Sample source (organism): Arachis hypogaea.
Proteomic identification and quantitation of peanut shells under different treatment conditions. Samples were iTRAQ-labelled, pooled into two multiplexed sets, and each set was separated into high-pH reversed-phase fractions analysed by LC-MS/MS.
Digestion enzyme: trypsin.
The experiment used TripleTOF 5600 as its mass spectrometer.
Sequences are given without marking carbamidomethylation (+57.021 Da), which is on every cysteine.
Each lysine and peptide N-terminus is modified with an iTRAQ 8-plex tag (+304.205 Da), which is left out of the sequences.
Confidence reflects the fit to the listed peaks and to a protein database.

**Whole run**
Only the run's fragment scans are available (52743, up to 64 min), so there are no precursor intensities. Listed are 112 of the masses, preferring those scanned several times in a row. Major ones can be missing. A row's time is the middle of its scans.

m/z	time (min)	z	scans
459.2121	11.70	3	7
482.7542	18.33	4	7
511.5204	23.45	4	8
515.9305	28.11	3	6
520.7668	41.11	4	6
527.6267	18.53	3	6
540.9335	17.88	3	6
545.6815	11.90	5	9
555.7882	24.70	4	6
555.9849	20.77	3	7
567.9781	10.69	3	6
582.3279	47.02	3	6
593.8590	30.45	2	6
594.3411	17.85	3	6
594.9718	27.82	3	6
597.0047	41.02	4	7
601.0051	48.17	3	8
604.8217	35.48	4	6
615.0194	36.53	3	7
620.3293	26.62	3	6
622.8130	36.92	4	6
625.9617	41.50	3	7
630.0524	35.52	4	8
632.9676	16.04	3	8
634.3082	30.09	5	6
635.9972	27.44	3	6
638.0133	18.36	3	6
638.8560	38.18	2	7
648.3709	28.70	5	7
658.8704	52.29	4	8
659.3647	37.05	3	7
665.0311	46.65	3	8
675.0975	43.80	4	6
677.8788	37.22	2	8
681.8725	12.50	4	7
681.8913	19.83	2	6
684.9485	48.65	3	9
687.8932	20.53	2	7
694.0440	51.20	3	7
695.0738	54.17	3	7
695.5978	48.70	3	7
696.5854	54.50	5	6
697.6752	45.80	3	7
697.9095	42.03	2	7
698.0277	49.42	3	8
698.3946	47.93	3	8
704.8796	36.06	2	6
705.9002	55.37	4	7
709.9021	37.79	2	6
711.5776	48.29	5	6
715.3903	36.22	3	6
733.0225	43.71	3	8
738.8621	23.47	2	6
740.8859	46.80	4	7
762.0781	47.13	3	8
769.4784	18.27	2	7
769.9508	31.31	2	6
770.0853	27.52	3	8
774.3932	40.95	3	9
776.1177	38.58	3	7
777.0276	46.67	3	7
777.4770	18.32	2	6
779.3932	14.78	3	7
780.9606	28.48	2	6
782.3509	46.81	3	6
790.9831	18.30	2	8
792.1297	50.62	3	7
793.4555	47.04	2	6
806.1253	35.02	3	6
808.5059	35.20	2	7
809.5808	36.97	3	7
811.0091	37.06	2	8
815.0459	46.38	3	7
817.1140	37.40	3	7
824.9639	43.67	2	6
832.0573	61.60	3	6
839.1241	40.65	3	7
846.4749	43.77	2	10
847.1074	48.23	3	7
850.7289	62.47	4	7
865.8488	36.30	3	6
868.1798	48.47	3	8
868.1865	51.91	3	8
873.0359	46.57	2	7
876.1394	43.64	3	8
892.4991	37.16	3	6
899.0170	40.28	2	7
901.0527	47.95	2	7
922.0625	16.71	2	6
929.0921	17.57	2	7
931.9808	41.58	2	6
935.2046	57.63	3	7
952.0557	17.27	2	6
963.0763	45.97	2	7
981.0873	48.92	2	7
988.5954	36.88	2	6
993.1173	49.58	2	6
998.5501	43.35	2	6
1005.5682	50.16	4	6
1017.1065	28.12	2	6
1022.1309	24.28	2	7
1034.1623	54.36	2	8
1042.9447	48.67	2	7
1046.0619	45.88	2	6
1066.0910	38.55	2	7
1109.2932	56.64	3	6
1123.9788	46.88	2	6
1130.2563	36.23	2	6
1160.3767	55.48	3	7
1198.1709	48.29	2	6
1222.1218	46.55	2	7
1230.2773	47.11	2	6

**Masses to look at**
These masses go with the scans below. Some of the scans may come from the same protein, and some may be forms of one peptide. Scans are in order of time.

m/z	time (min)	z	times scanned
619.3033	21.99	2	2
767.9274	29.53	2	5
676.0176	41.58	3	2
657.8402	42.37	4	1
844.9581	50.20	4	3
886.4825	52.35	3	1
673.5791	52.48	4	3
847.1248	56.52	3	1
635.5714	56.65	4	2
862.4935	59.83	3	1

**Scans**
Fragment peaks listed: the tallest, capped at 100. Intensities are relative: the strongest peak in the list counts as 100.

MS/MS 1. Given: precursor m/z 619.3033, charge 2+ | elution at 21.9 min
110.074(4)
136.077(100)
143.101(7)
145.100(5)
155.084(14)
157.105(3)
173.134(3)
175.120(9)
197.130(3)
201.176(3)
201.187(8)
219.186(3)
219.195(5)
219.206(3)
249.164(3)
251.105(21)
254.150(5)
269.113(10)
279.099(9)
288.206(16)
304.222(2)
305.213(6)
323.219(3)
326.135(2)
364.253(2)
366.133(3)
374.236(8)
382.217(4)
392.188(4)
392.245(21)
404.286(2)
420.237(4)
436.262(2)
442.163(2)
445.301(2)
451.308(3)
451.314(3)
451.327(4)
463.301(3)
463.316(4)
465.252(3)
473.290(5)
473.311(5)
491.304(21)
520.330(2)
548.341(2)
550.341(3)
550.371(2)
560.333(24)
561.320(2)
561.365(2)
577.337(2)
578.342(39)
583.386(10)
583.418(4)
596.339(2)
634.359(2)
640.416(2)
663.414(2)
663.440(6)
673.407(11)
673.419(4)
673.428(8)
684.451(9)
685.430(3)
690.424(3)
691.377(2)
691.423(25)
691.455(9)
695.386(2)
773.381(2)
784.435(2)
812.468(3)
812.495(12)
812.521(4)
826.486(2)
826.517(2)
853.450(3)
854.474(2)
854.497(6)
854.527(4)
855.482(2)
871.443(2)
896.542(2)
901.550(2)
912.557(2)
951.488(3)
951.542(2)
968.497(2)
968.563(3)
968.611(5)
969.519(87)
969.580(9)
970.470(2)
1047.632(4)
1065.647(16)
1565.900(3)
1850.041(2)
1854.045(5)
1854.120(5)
Matched peaks:
269.113  y2
392.245  b1
491.304  b2
578.342  b3
691.423  b4
854.497  b5
969.519  b6
251.105  y2-H2O
366.133  y3-H2O
473.311  b2-H2O
560.333  b3-H2O
673.419  b4-H2O
364.253  a1
463.316  a2
550.341  a3
279.099  internal YD
442.163  internal YDY
136.077  immonium Y
305.213  cleaved tag
Top hit: SVSLYDYS
Estimated confidence: 95%
Also possible: none in contention

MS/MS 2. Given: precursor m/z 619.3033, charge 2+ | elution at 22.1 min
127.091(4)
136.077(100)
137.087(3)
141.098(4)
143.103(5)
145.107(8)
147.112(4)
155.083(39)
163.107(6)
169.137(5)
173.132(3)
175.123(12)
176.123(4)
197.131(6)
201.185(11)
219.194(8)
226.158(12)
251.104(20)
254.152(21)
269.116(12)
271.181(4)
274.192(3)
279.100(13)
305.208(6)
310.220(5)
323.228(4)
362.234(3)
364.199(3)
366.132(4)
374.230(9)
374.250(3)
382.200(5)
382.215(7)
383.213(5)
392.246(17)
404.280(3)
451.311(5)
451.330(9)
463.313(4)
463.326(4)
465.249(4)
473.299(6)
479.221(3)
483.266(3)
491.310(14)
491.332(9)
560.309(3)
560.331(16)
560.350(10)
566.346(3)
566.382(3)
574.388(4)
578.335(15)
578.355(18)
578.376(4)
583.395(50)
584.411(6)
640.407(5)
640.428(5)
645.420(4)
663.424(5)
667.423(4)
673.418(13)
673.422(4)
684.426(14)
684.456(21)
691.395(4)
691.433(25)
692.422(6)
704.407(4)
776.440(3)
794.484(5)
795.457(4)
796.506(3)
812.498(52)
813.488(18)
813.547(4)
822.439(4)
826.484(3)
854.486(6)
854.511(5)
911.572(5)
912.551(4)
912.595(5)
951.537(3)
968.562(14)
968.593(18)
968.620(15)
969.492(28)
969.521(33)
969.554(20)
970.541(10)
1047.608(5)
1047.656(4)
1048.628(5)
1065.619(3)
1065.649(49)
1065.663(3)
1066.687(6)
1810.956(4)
Same precursor as scan 1 and at about the same time. The peaks in common include scan 1's b1, b2, b3, b4, b5, b6 and y2.
Matched peaks:
269.116  y2
392.246  b1
491.310  b2
578.355  b3
691.433  b4
854.486  b5
969.521  b6
251.104  y2-H2O
366.132  y3-H2O
473.299  b2-H2O
560.331  b3-H2O
673.418  b4-H2O
463.313  a2
136.077  immonium Y
Top hit: SVSLYDYS
Estimated confidence: 98%
Also possible: none in contention

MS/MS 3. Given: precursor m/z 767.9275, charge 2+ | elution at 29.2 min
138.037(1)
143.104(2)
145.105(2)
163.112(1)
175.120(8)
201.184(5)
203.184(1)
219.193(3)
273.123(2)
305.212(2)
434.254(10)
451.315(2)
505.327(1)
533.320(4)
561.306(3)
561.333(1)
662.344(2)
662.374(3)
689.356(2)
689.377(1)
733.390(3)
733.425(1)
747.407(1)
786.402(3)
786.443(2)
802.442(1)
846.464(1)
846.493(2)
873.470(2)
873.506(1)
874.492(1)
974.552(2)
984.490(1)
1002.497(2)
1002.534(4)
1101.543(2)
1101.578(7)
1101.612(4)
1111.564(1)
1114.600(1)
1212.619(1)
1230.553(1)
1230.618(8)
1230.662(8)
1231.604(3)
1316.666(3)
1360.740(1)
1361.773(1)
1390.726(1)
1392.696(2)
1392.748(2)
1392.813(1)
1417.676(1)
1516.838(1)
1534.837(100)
Matched peaks:
175.120  y1
561.306  y5
689.356  y6
802.442  y7
873.470  y8
1002.534  y9
1101.578  y10
434.254  b1
533.320  b2
662.374  b3
733.390  b4
846.493  b5
974.552  b6
1360.740  b10
273.123  y2-NH3
1114.600  b8-H2O
505.327  a2
1534.837  prec
305.212  cleaved tag
Top hit: EVEALQSALDR
Estimated confidence: 99%
Also possible: none in contention

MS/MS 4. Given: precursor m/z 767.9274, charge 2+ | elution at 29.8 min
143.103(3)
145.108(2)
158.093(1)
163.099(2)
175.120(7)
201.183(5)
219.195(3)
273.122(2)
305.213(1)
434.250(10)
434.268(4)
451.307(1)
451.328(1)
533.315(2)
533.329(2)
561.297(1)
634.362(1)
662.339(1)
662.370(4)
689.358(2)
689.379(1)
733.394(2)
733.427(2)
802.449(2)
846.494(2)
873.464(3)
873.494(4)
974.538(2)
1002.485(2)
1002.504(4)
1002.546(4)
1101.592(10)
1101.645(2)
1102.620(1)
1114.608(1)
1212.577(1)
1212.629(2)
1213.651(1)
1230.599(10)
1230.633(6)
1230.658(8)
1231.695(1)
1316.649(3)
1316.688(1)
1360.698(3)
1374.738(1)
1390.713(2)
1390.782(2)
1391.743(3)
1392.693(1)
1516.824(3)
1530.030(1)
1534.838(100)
Same precursor as scan 3. Recurring here: scan 3's b5, b6, y1, y5, y6, y7, y8 and y10.
Matched peaks:
175.120  y1
561.297  y5
689.358  y6
802.449  y7
873.464  y8
1002.504  y9
1101.592  y10
434.250  b1
533.329  b2
662.370  b3
733.394  b4
846.494  b5
974.538  b6
158.093  y1-NH3
273.122  y2-NH3
1114.608  b8-H2O
634.362  a3
1534.838  prec
305.213  cleaved tag
Top hit: EVEALQSALDR
Estimated confidence: 99%
Also possible: none in contention

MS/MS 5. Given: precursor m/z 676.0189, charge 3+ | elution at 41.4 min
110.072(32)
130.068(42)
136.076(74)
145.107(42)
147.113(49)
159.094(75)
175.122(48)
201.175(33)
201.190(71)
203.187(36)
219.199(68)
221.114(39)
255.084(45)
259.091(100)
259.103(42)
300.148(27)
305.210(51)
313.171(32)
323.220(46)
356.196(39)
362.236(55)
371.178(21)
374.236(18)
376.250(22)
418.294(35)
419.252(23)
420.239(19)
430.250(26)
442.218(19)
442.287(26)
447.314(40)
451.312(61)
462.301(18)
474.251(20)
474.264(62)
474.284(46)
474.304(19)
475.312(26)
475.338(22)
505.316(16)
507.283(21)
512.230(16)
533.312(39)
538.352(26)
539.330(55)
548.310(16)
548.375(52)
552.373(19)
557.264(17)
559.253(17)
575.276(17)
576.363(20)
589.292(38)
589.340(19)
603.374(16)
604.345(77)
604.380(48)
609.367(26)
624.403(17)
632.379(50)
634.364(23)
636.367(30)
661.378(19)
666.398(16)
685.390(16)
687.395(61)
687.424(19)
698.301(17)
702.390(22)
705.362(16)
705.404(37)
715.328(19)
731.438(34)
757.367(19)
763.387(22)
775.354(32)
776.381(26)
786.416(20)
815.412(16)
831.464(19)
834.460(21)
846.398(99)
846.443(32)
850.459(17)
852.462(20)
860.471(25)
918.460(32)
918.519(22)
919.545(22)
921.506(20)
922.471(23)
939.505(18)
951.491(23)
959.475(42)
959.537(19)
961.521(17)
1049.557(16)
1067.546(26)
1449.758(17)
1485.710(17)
Matched peaks:
175.122  y1
474.264  y4
589.292  y5
775.354  y6
846.398  y7
959.475  y8
776.381  y13²⁺
362.236  b1
475.312  b2
604.345  b3
705.404  b4
852.462  b5
939.505  b6
1067.546  b7
356.196  y3-NH3
757.367  y6-H2O
687.395  b4-H2O
834.460  b5-H2O
921.506  b6-H2O
1049.557  b7-H2O
447.314  a2
576.363  a3
159.094  immonium W
305.210  cleaved tag
Top hit: GLETFSQLAWDTPTR
Estimated confidence: 99%
Also possible: none in contention

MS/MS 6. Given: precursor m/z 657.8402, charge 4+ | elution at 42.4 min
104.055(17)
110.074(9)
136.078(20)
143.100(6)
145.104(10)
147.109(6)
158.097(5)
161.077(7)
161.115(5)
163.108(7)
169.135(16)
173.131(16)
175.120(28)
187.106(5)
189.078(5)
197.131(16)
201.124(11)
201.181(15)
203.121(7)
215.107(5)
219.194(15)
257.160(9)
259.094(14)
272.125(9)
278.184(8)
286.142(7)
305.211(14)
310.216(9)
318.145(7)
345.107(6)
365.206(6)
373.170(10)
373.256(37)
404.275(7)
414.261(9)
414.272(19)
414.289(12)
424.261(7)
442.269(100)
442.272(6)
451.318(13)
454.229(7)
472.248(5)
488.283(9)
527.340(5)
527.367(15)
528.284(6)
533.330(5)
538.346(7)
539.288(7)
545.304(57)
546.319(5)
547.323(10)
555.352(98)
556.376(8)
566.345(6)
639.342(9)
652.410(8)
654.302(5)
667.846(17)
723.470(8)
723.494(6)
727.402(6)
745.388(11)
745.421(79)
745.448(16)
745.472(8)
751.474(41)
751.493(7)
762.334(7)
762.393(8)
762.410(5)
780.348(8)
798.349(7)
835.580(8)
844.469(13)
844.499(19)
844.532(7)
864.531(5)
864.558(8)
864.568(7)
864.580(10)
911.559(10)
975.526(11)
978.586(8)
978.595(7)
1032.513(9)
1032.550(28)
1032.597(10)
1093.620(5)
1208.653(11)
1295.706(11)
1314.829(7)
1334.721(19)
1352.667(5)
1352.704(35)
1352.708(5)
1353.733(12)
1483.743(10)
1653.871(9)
Matched peaks:
175.120  y1
373.256  y3
488.283  y4
545.304  y5
745.421  y7
844.499  y8
975.526  y9
1032.550  y10
442.272  b1
555.352  b2
278.184  b2²⁺
652.410  b3
751.474  b4
864.558  b5
978.595  b6
1093.620  b7
547.323  b7²⁺
1208.653  b8
1295.706  b9
1352.708  b10
1483.743  b11
1653.871  b13
257.160  y2-NH3
528.284  y5-NH3
727.402  y7-H2O
639.342  b9-H2O²⁺
1334.721  b10-H2O
667.846  b10-H2O²⁺
414.272  a1
527.367  a2
187.106  internal VS
201.124  internal SI
272.125  internal GDV
286.142  internal IGD
345.107  internal NDD
373.170  internal SIGD
104.055  immonium M
110.074  immonium H
305.211  cleaved tag
Top hit: HIPVINDDSGMIGMVSIGDVVR
Estimated confidence: 99%
Also possible: none in contention

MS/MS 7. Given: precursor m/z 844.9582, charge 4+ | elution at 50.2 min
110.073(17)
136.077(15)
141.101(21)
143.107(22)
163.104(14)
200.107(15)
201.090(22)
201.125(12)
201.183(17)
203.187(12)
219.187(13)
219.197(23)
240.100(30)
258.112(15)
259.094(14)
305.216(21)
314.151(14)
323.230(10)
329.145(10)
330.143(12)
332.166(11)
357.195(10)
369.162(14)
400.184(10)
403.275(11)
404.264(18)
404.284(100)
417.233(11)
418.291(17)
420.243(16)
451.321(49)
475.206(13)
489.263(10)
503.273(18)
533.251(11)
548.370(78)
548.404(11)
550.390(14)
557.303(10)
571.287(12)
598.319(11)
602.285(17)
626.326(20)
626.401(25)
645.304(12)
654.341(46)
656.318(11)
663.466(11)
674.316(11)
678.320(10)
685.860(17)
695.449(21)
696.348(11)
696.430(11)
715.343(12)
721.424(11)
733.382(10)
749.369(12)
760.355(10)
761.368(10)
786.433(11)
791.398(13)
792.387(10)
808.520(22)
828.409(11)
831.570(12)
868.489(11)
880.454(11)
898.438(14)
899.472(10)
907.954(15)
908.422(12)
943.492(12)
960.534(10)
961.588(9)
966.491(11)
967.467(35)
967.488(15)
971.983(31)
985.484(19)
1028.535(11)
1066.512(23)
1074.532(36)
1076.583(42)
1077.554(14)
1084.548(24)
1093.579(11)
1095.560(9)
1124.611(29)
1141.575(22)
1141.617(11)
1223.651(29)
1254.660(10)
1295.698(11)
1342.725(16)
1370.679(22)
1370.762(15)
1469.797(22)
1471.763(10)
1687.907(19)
Matched peaks:
451.321  y1
548.370  y2
695.449  y3
808.520  y4
420.243  b1
654.341  b3
985.484  b6
1084.548  b7
1141.575  b8
1254.660  b9
1687.907  y14-NH3
966.491  y16-NH3²⁺
489.263  b2-H2O
733.382  b4-H2O
880.454  b5-H2O
967.488  b6-H2O
Top hit: DSFPFSVGLSSDEGPISAGSNNVLFPK
Estimated confidence: 90%
Also possible: none in contention

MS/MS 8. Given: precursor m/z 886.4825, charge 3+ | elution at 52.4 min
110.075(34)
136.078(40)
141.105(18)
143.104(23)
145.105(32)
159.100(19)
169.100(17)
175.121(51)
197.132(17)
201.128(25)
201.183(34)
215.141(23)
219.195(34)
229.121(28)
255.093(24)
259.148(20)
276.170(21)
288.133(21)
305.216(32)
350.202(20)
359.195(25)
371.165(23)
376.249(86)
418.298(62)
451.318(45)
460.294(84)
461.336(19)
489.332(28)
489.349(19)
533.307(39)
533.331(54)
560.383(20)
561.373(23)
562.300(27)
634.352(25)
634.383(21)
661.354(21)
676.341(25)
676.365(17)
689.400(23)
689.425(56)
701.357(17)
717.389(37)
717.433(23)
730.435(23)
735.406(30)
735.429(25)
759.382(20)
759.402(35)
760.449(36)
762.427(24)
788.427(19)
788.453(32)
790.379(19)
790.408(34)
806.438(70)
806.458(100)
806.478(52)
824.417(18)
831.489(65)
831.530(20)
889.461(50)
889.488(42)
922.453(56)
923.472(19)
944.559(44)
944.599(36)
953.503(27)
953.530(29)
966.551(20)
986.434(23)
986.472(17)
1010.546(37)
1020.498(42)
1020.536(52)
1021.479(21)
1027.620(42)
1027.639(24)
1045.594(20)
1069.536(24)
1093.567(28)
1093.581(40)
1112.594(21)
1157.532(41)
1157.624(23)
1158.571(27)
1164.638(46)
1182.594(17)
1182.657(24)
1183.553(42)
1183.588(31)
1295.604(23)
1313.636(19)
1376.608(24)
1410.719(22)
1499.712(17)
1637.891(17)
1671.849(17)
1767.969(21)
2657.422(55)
Matched peaks:
175.121  y1
562.300  y6
661.354  y7
790.408  y8
889.461  y9
1020.498  y10
1499.712  y14
376.249  b1
489.332  b2
689.425  b4
760.449  b5
831.489  b6
944.559  b7
1637.891  b13
1027.620  b8-H2O
461.336  a2
2657.422  prec
Top hit: ALAEAALTIENVHMVEVVGSGSR
Estimated confidence: 99%
Also possible: none in contention

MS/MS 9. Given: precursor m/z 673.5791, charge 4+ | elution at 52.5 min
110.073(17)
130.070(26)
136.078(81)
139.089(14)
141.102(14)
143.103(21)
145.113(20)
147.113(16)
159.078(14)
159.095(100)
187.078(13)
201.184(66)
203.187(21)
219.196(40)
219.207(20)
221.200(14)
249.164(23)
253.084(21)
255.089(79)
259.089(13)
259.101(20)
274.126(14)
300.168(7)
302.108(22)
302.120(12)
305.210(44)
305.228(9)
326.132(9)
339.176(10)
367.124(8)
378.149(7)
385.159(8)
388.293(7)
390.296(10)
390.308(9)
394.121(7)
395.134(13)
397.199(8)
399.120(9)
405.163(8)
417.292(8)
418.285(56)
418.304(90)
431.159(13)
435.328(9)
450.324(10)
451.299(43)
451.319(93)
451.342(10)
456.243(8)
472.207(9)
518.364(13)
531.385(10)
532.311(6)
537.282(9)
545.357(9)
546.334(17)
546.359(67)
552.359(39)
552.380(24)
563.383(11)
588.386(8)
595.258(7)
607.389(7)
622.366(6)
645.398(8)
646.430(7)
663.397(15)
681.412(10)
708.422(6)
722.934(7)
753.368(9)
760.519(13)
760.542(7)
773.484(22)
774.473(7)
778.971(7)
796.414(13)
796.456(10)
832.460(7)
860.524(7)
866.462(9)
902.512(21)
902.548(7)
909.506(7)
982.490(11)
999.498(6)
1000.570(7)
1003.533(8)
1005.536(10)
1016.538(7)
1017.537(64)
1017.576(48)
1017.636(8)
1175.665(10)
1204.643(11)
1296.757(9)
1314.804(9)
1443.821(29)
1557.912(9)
Matched peaks:
451.319  y1
552.359  y2
681.412  y3
982.490  y6
418.304  b1
546.359  b2
773.484  b4
902.512  b5
1017.537  b6
663.397  y3-H2O
390.308  a1
518.364  a2
646.430  a3
431.159  internal EDW
472.207  internal QVED
136.078  immonium Y
159.095  immonium W
Top hit: LQQVEDWLYDDGEDETK
Estimated confidence: 99%
Also possible: none in contention

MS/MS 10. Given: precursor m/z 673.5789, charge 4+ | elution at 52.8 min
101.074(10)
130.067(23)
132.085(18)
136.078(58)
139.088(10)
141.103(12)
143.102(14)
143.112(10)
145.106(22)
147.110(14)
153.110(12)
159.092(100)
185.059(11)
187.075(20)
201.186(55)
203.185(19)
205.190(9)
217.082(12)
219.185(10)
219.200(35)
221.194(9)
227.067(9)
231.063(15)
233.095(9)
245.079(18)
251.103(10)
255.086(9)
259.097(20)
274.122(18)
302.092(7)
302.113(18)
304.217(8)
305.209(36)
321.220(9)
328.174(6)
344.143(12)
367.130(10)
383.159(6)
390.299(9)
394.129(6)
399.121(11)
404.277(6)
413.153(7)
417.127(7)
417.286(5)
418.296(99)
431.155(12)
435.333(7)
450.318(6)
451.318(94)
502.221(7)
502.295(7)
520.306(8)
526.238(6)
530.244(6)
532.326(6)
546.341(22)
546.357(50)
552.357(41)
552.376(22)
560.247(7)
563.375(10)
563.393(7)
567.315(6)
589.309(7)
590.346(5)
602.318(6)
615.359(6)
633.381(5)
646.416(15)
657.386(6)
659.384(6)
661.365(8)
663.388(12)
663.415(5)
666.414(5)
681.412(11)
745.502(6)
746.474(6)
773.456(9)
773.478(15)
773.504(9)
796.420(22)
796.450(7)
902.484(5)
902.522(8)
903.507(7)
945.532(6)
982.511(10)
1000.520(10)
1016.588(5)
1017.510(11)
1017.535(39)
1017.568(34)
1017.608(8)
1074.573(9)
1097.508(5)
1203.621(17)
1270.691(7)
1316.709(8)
Same precursor as scan 9 and at about the same time. Shared peaks include scan 9's b1, b2, b4, b5, y1, y2, y3 and y6.
Matched peaks:
451.318  y1
552.357  y2
681.412  y3
796.450  y4
982.511  y6
1097.508  y7
418.296  b1
546.357  b2
773.478  b4
902.522  b5
1017.568  b6
1203.621  b7
1316.709  b8
663.388  y3-H2O
657.386  b3-NH3
1000.520  b6-NH3
390.299  a1
646.416  a3
344.143  internal VED
417.127  internal DDGE
431.155  internal EDW
136.078  immonium Y
159.092  immonium W
Top hit: LQQVEDWLYDDGEDETK
Estimated confidence: 99%
Also possible: none in contention

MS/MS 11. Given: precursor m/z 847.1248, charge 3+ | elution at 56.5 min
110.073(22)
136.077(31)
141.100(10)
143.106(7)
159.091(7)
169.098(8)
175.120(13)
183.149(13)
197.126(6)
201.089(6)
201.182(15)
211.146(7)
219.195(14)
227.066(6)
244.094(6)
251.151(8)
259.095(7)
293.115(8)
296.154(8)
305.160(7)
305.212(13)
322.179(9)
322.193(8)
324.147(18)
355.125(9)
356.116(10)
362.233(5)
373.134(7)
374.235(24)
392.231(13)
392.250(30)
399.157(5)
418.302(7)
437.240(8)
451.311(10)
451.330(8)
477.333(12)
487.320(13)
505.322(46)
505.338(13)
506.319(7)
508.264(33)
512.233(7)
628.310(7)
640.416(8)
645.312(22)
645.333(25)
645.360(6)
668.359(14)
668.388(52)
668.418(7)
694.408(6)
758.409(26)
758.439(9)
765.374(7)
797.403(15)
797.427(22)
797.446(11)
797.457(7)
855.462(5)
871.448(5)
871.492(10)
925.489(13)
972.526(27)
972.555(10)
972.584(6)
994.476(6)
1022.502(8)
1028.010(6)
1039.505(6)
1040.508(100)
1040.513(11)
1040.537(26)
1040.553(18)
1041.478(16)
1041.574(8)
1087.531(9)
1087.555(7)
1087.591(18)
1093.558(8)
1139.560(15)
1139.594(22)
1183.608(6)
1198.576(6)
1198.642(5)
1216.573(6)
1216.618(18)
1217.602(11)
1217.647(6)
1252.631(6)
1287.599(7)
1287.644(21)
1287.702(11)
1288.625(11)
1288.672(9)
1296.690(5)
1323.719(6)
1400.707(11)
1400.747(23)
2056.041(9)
Matched peaks:
175.120  y1
322.193  y2
508.264  y3
645.333  y4
758.409  y5
871.492  y6
972.555  y7
1087.555  y8
1216.618  y9
1287.644  y10
1400.747  y11
392.250  b1
505.322  b2
668.388  b3
797.427  b4
925.489  b5
1040.513  b6
1139.594  b7
1323.719  b9
305.160  y2-NH3
628.310  y4-NH3
487.320  b2-H2O
1022.502  b6-H2O
477.333  a2
355.125  internal EQD-H2O
373.134  internal EQD
110.073  immonium H
136.077  immonium Y
159.091  immonium W
305.212  cleaved tag
Top hit: SLYEQDVLAEDTILHWFR
Estimated confidence: 99%
Also possible: none in contention

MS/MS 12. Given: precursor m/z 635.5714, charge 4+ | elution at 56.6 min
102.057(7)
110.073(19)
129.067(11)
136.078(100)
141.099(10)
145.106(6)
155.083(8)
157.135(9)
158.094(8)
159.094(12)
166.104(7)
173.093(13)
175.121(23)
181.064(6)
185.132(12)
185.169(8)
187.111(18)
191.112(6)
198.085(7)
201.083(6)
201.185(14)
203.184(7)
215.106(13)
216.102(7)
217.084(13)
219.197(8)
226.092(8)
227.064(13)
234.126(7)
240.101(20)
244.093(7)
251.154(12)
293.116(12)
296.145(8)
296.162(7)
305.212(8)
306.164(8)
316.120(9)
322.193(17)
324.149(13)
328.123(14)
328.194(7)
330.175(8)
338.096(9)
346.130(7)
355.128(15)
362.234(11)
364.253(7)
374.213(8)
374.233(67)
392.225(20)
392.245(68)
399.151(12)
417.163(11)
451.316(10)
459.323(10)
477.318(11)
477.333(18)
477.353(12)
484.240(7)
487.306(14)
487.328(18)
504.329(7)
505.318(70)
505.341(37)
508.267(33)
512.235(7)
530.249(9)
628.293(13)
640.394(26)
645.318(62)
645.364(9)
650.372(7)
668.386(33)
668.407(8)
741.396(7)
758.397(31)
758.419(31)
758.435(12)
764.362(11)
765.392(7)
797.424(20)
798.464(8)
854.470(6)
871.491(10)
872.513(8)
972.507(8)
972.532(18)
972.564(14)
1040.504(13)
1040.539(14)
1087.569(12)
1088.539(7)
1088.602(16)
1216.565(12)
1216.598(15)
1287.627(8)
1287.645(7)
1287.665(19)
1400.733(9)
Same neutral mass as scan 11, at another charge and at about the same time. The peaks in common include that scan's y3, y4, y5, y6, y8, y9, y10 and y11.
Matched peaks:
175.121  y1
322.193  y2
508.267  y3
645.318  y4
758.419  y5
871.491  y6
972.532  y7
1087.569  y8
1216.598  y9
1287.645  y10
1400.733  y11
392.245  b1
668.386  b3
797.424  b4
1040.504  b6
158.094  y1-NH3
628.293  y4-NH3
741.396  y5-NH3
854.470  y6-NH3
487.328  b2-H2O
650.372  b3-H2O
364.253  a1
477.333  a2
640.394  a3
244.093  internal QD
417.163  internal AEDT
110.073  immonium H
136.078  immonium Y
159.094  immonium W
305.212  cleaved tag
Top hit: SLYEQDVLAEDTILHWFR
Estimated confidence: 99%
Also possible: none in contention

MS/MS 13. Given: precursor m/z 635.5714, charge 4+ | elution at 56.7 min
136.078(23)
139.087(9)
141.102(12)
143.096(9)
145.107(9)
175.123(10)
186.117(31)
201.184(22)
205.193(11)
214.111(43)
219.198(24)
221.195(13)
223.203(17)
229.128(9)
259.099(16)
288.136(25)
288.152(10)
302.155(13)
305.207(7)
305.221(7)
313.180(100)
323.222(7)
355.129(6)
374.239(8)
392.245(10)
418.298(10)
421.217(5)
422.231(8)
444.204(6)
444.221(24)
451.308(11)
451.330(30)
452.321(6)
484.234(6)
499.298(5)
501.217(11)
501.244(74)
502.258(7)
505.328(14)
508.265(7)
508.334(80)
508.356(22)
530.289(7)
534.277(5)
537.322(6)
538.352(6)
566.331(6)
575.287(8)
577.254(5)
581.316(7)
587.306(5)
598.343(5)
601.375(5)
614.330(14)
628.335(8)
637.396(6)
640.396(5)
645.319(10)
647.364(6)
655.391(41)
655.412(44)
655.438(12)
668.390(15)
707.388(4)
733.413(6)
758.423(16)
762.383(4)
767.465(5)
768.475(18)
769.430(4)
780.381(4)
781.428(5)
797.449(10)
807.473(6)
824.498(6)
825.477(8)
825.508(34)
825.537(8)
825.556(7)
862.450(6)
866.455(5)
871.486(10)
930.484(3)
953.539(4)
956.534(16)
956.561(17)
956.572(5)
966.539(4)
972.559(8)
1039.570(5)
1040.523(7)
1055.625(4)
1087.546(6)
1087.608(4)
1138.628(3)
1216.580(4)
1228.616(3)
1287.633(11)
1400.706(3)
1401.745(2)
Same precursor as scan 12 and at about the same time. Shared peaks include that scan's b3, b6, y3, y4, y5, y6, y10 and y11.
Matched peaks:
508.265  y3
645.319  y4
758.423  y5
871.486  y6
972.559  y7
1287.633  y10
1400.706  y11
392.245  b1
505.328  b2
668.390  b3
797.449  b4
1040.523  b6
640.396  a3
136.078  immonium Y
Top hit: SLYEQDVLAEDTILHWFR
Estimated confidence: 90%
Also possible: none in contention

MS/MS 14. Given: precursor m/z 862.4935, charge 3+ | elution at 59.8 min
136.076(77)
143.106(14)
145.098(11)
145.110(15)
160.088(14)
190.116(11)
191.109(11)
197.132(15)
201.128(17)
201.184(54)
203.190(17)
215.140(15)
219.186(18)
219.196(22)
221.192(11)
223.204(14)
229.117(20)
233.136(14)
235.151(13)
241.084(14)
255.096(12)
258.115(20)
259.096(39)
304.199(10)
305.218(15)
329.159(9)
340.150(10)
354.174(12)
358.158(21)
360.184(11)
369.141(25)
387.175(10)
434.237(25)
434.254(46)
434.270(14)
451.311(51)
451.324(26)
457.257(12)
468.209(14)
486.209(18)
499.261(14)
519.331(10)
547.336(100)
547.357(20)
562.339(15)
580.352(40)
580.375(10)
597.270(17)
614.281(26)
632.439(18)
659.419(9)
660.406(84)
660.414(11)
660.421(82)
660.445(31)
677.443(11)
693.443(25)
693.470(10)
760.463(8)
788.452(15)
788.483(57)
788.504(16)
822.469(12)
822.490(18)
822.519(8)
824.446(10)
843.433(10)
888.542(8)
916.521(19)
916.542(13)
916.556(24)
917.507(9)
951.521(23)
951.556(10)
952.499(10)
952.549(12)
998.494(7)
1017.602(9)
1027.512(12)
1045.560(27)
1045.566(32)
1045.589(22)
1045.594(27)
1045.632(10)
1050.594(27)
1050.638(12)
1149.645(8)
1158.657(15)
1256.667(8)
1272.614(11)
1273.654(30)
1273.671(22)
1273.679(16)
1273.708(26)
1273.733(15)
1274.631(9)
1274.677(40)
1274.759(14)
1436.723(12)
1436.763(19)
Matched peaks:
451.324  y1
580.352  y2
693.443  y3
822.490  y4
951.521  y5
1050.594  y6
1149.645  y7
434.254  b1
547.336  b2
660.421  b3
788.483  b4
916.542  b5
1045.589  b6
1158.657  b7
1273.708  b8
1436.763  b9
1256.667  b8-NH3
632.439  a3
888.542  a5
340.150  internal ELD-H2O
358.158  internal ELD
136.076  immonium Y
Top hit: ELIQQELDYVVEELEK
Estimated confidence: 99%
Also possible: none in contention

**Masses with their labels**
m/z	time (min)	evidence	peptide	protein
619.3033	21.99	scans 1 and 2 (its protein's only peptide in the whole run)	SVSLYDYS	Uncharacterized protein (A0A444WP08) (rests on one peptide)
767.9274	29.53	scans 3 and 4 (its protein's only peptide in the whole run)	EVEALQSALDR	Cytochrome b561 and DOMON domain-containing protein (A0A445EI74) (rests on one peptide)
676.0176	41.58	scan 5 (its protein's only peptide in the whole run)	GLETFSQLAWDTPTR	Beta-hexosaminidase (A0A444Y171) (rests on one peptide)
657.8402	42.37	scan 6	HIPVINDDSGMIGMVSIGDVVR	CBS domain-containing protein (A0A444YBV0)
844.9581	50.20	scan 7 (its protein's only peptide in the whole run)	DSFPFSVGLSSDEGPISAGSNNVLFPK	Heat shock 70 kDa protein (A0A445EWY8) (rests on one peptide)
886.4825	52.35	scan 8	ALAEAALTIENVHMVEVVGSGSR	Uncharacterized protein (A0A445BQ62)
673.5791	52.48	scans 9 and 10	LQQVEDWLYDDGEDETK	Uncharacterized protein (A0A445BQ62)
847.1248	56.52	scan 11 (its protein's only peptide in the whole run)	SLYEQDVLAEDTILHWFR	5-amino-6-(5-phosphoribosylamino)uracil reductase (A0A445DCR2) (rests on one peptide)
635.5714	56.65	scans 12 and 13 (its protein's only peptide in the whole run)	SLYEQDVLAEDTILHWFR	5-amino-6-(5-phosphoribosylamino)uracil reductase (A0A445DCR2) (rests on one peptide)
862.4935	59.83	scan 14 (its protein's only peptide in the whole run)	ELIQQELDYVVEELEK	aspartate kinase (A0A444YS48) (rests on one peptide)

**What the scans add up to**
- Scans 8, 9 and 10: 2 peptides of Uncharacterized protein (Ahy_A09g046565, A0A445BQ62). These scans cover residues 321-343 and 658-674 of its 843 residues.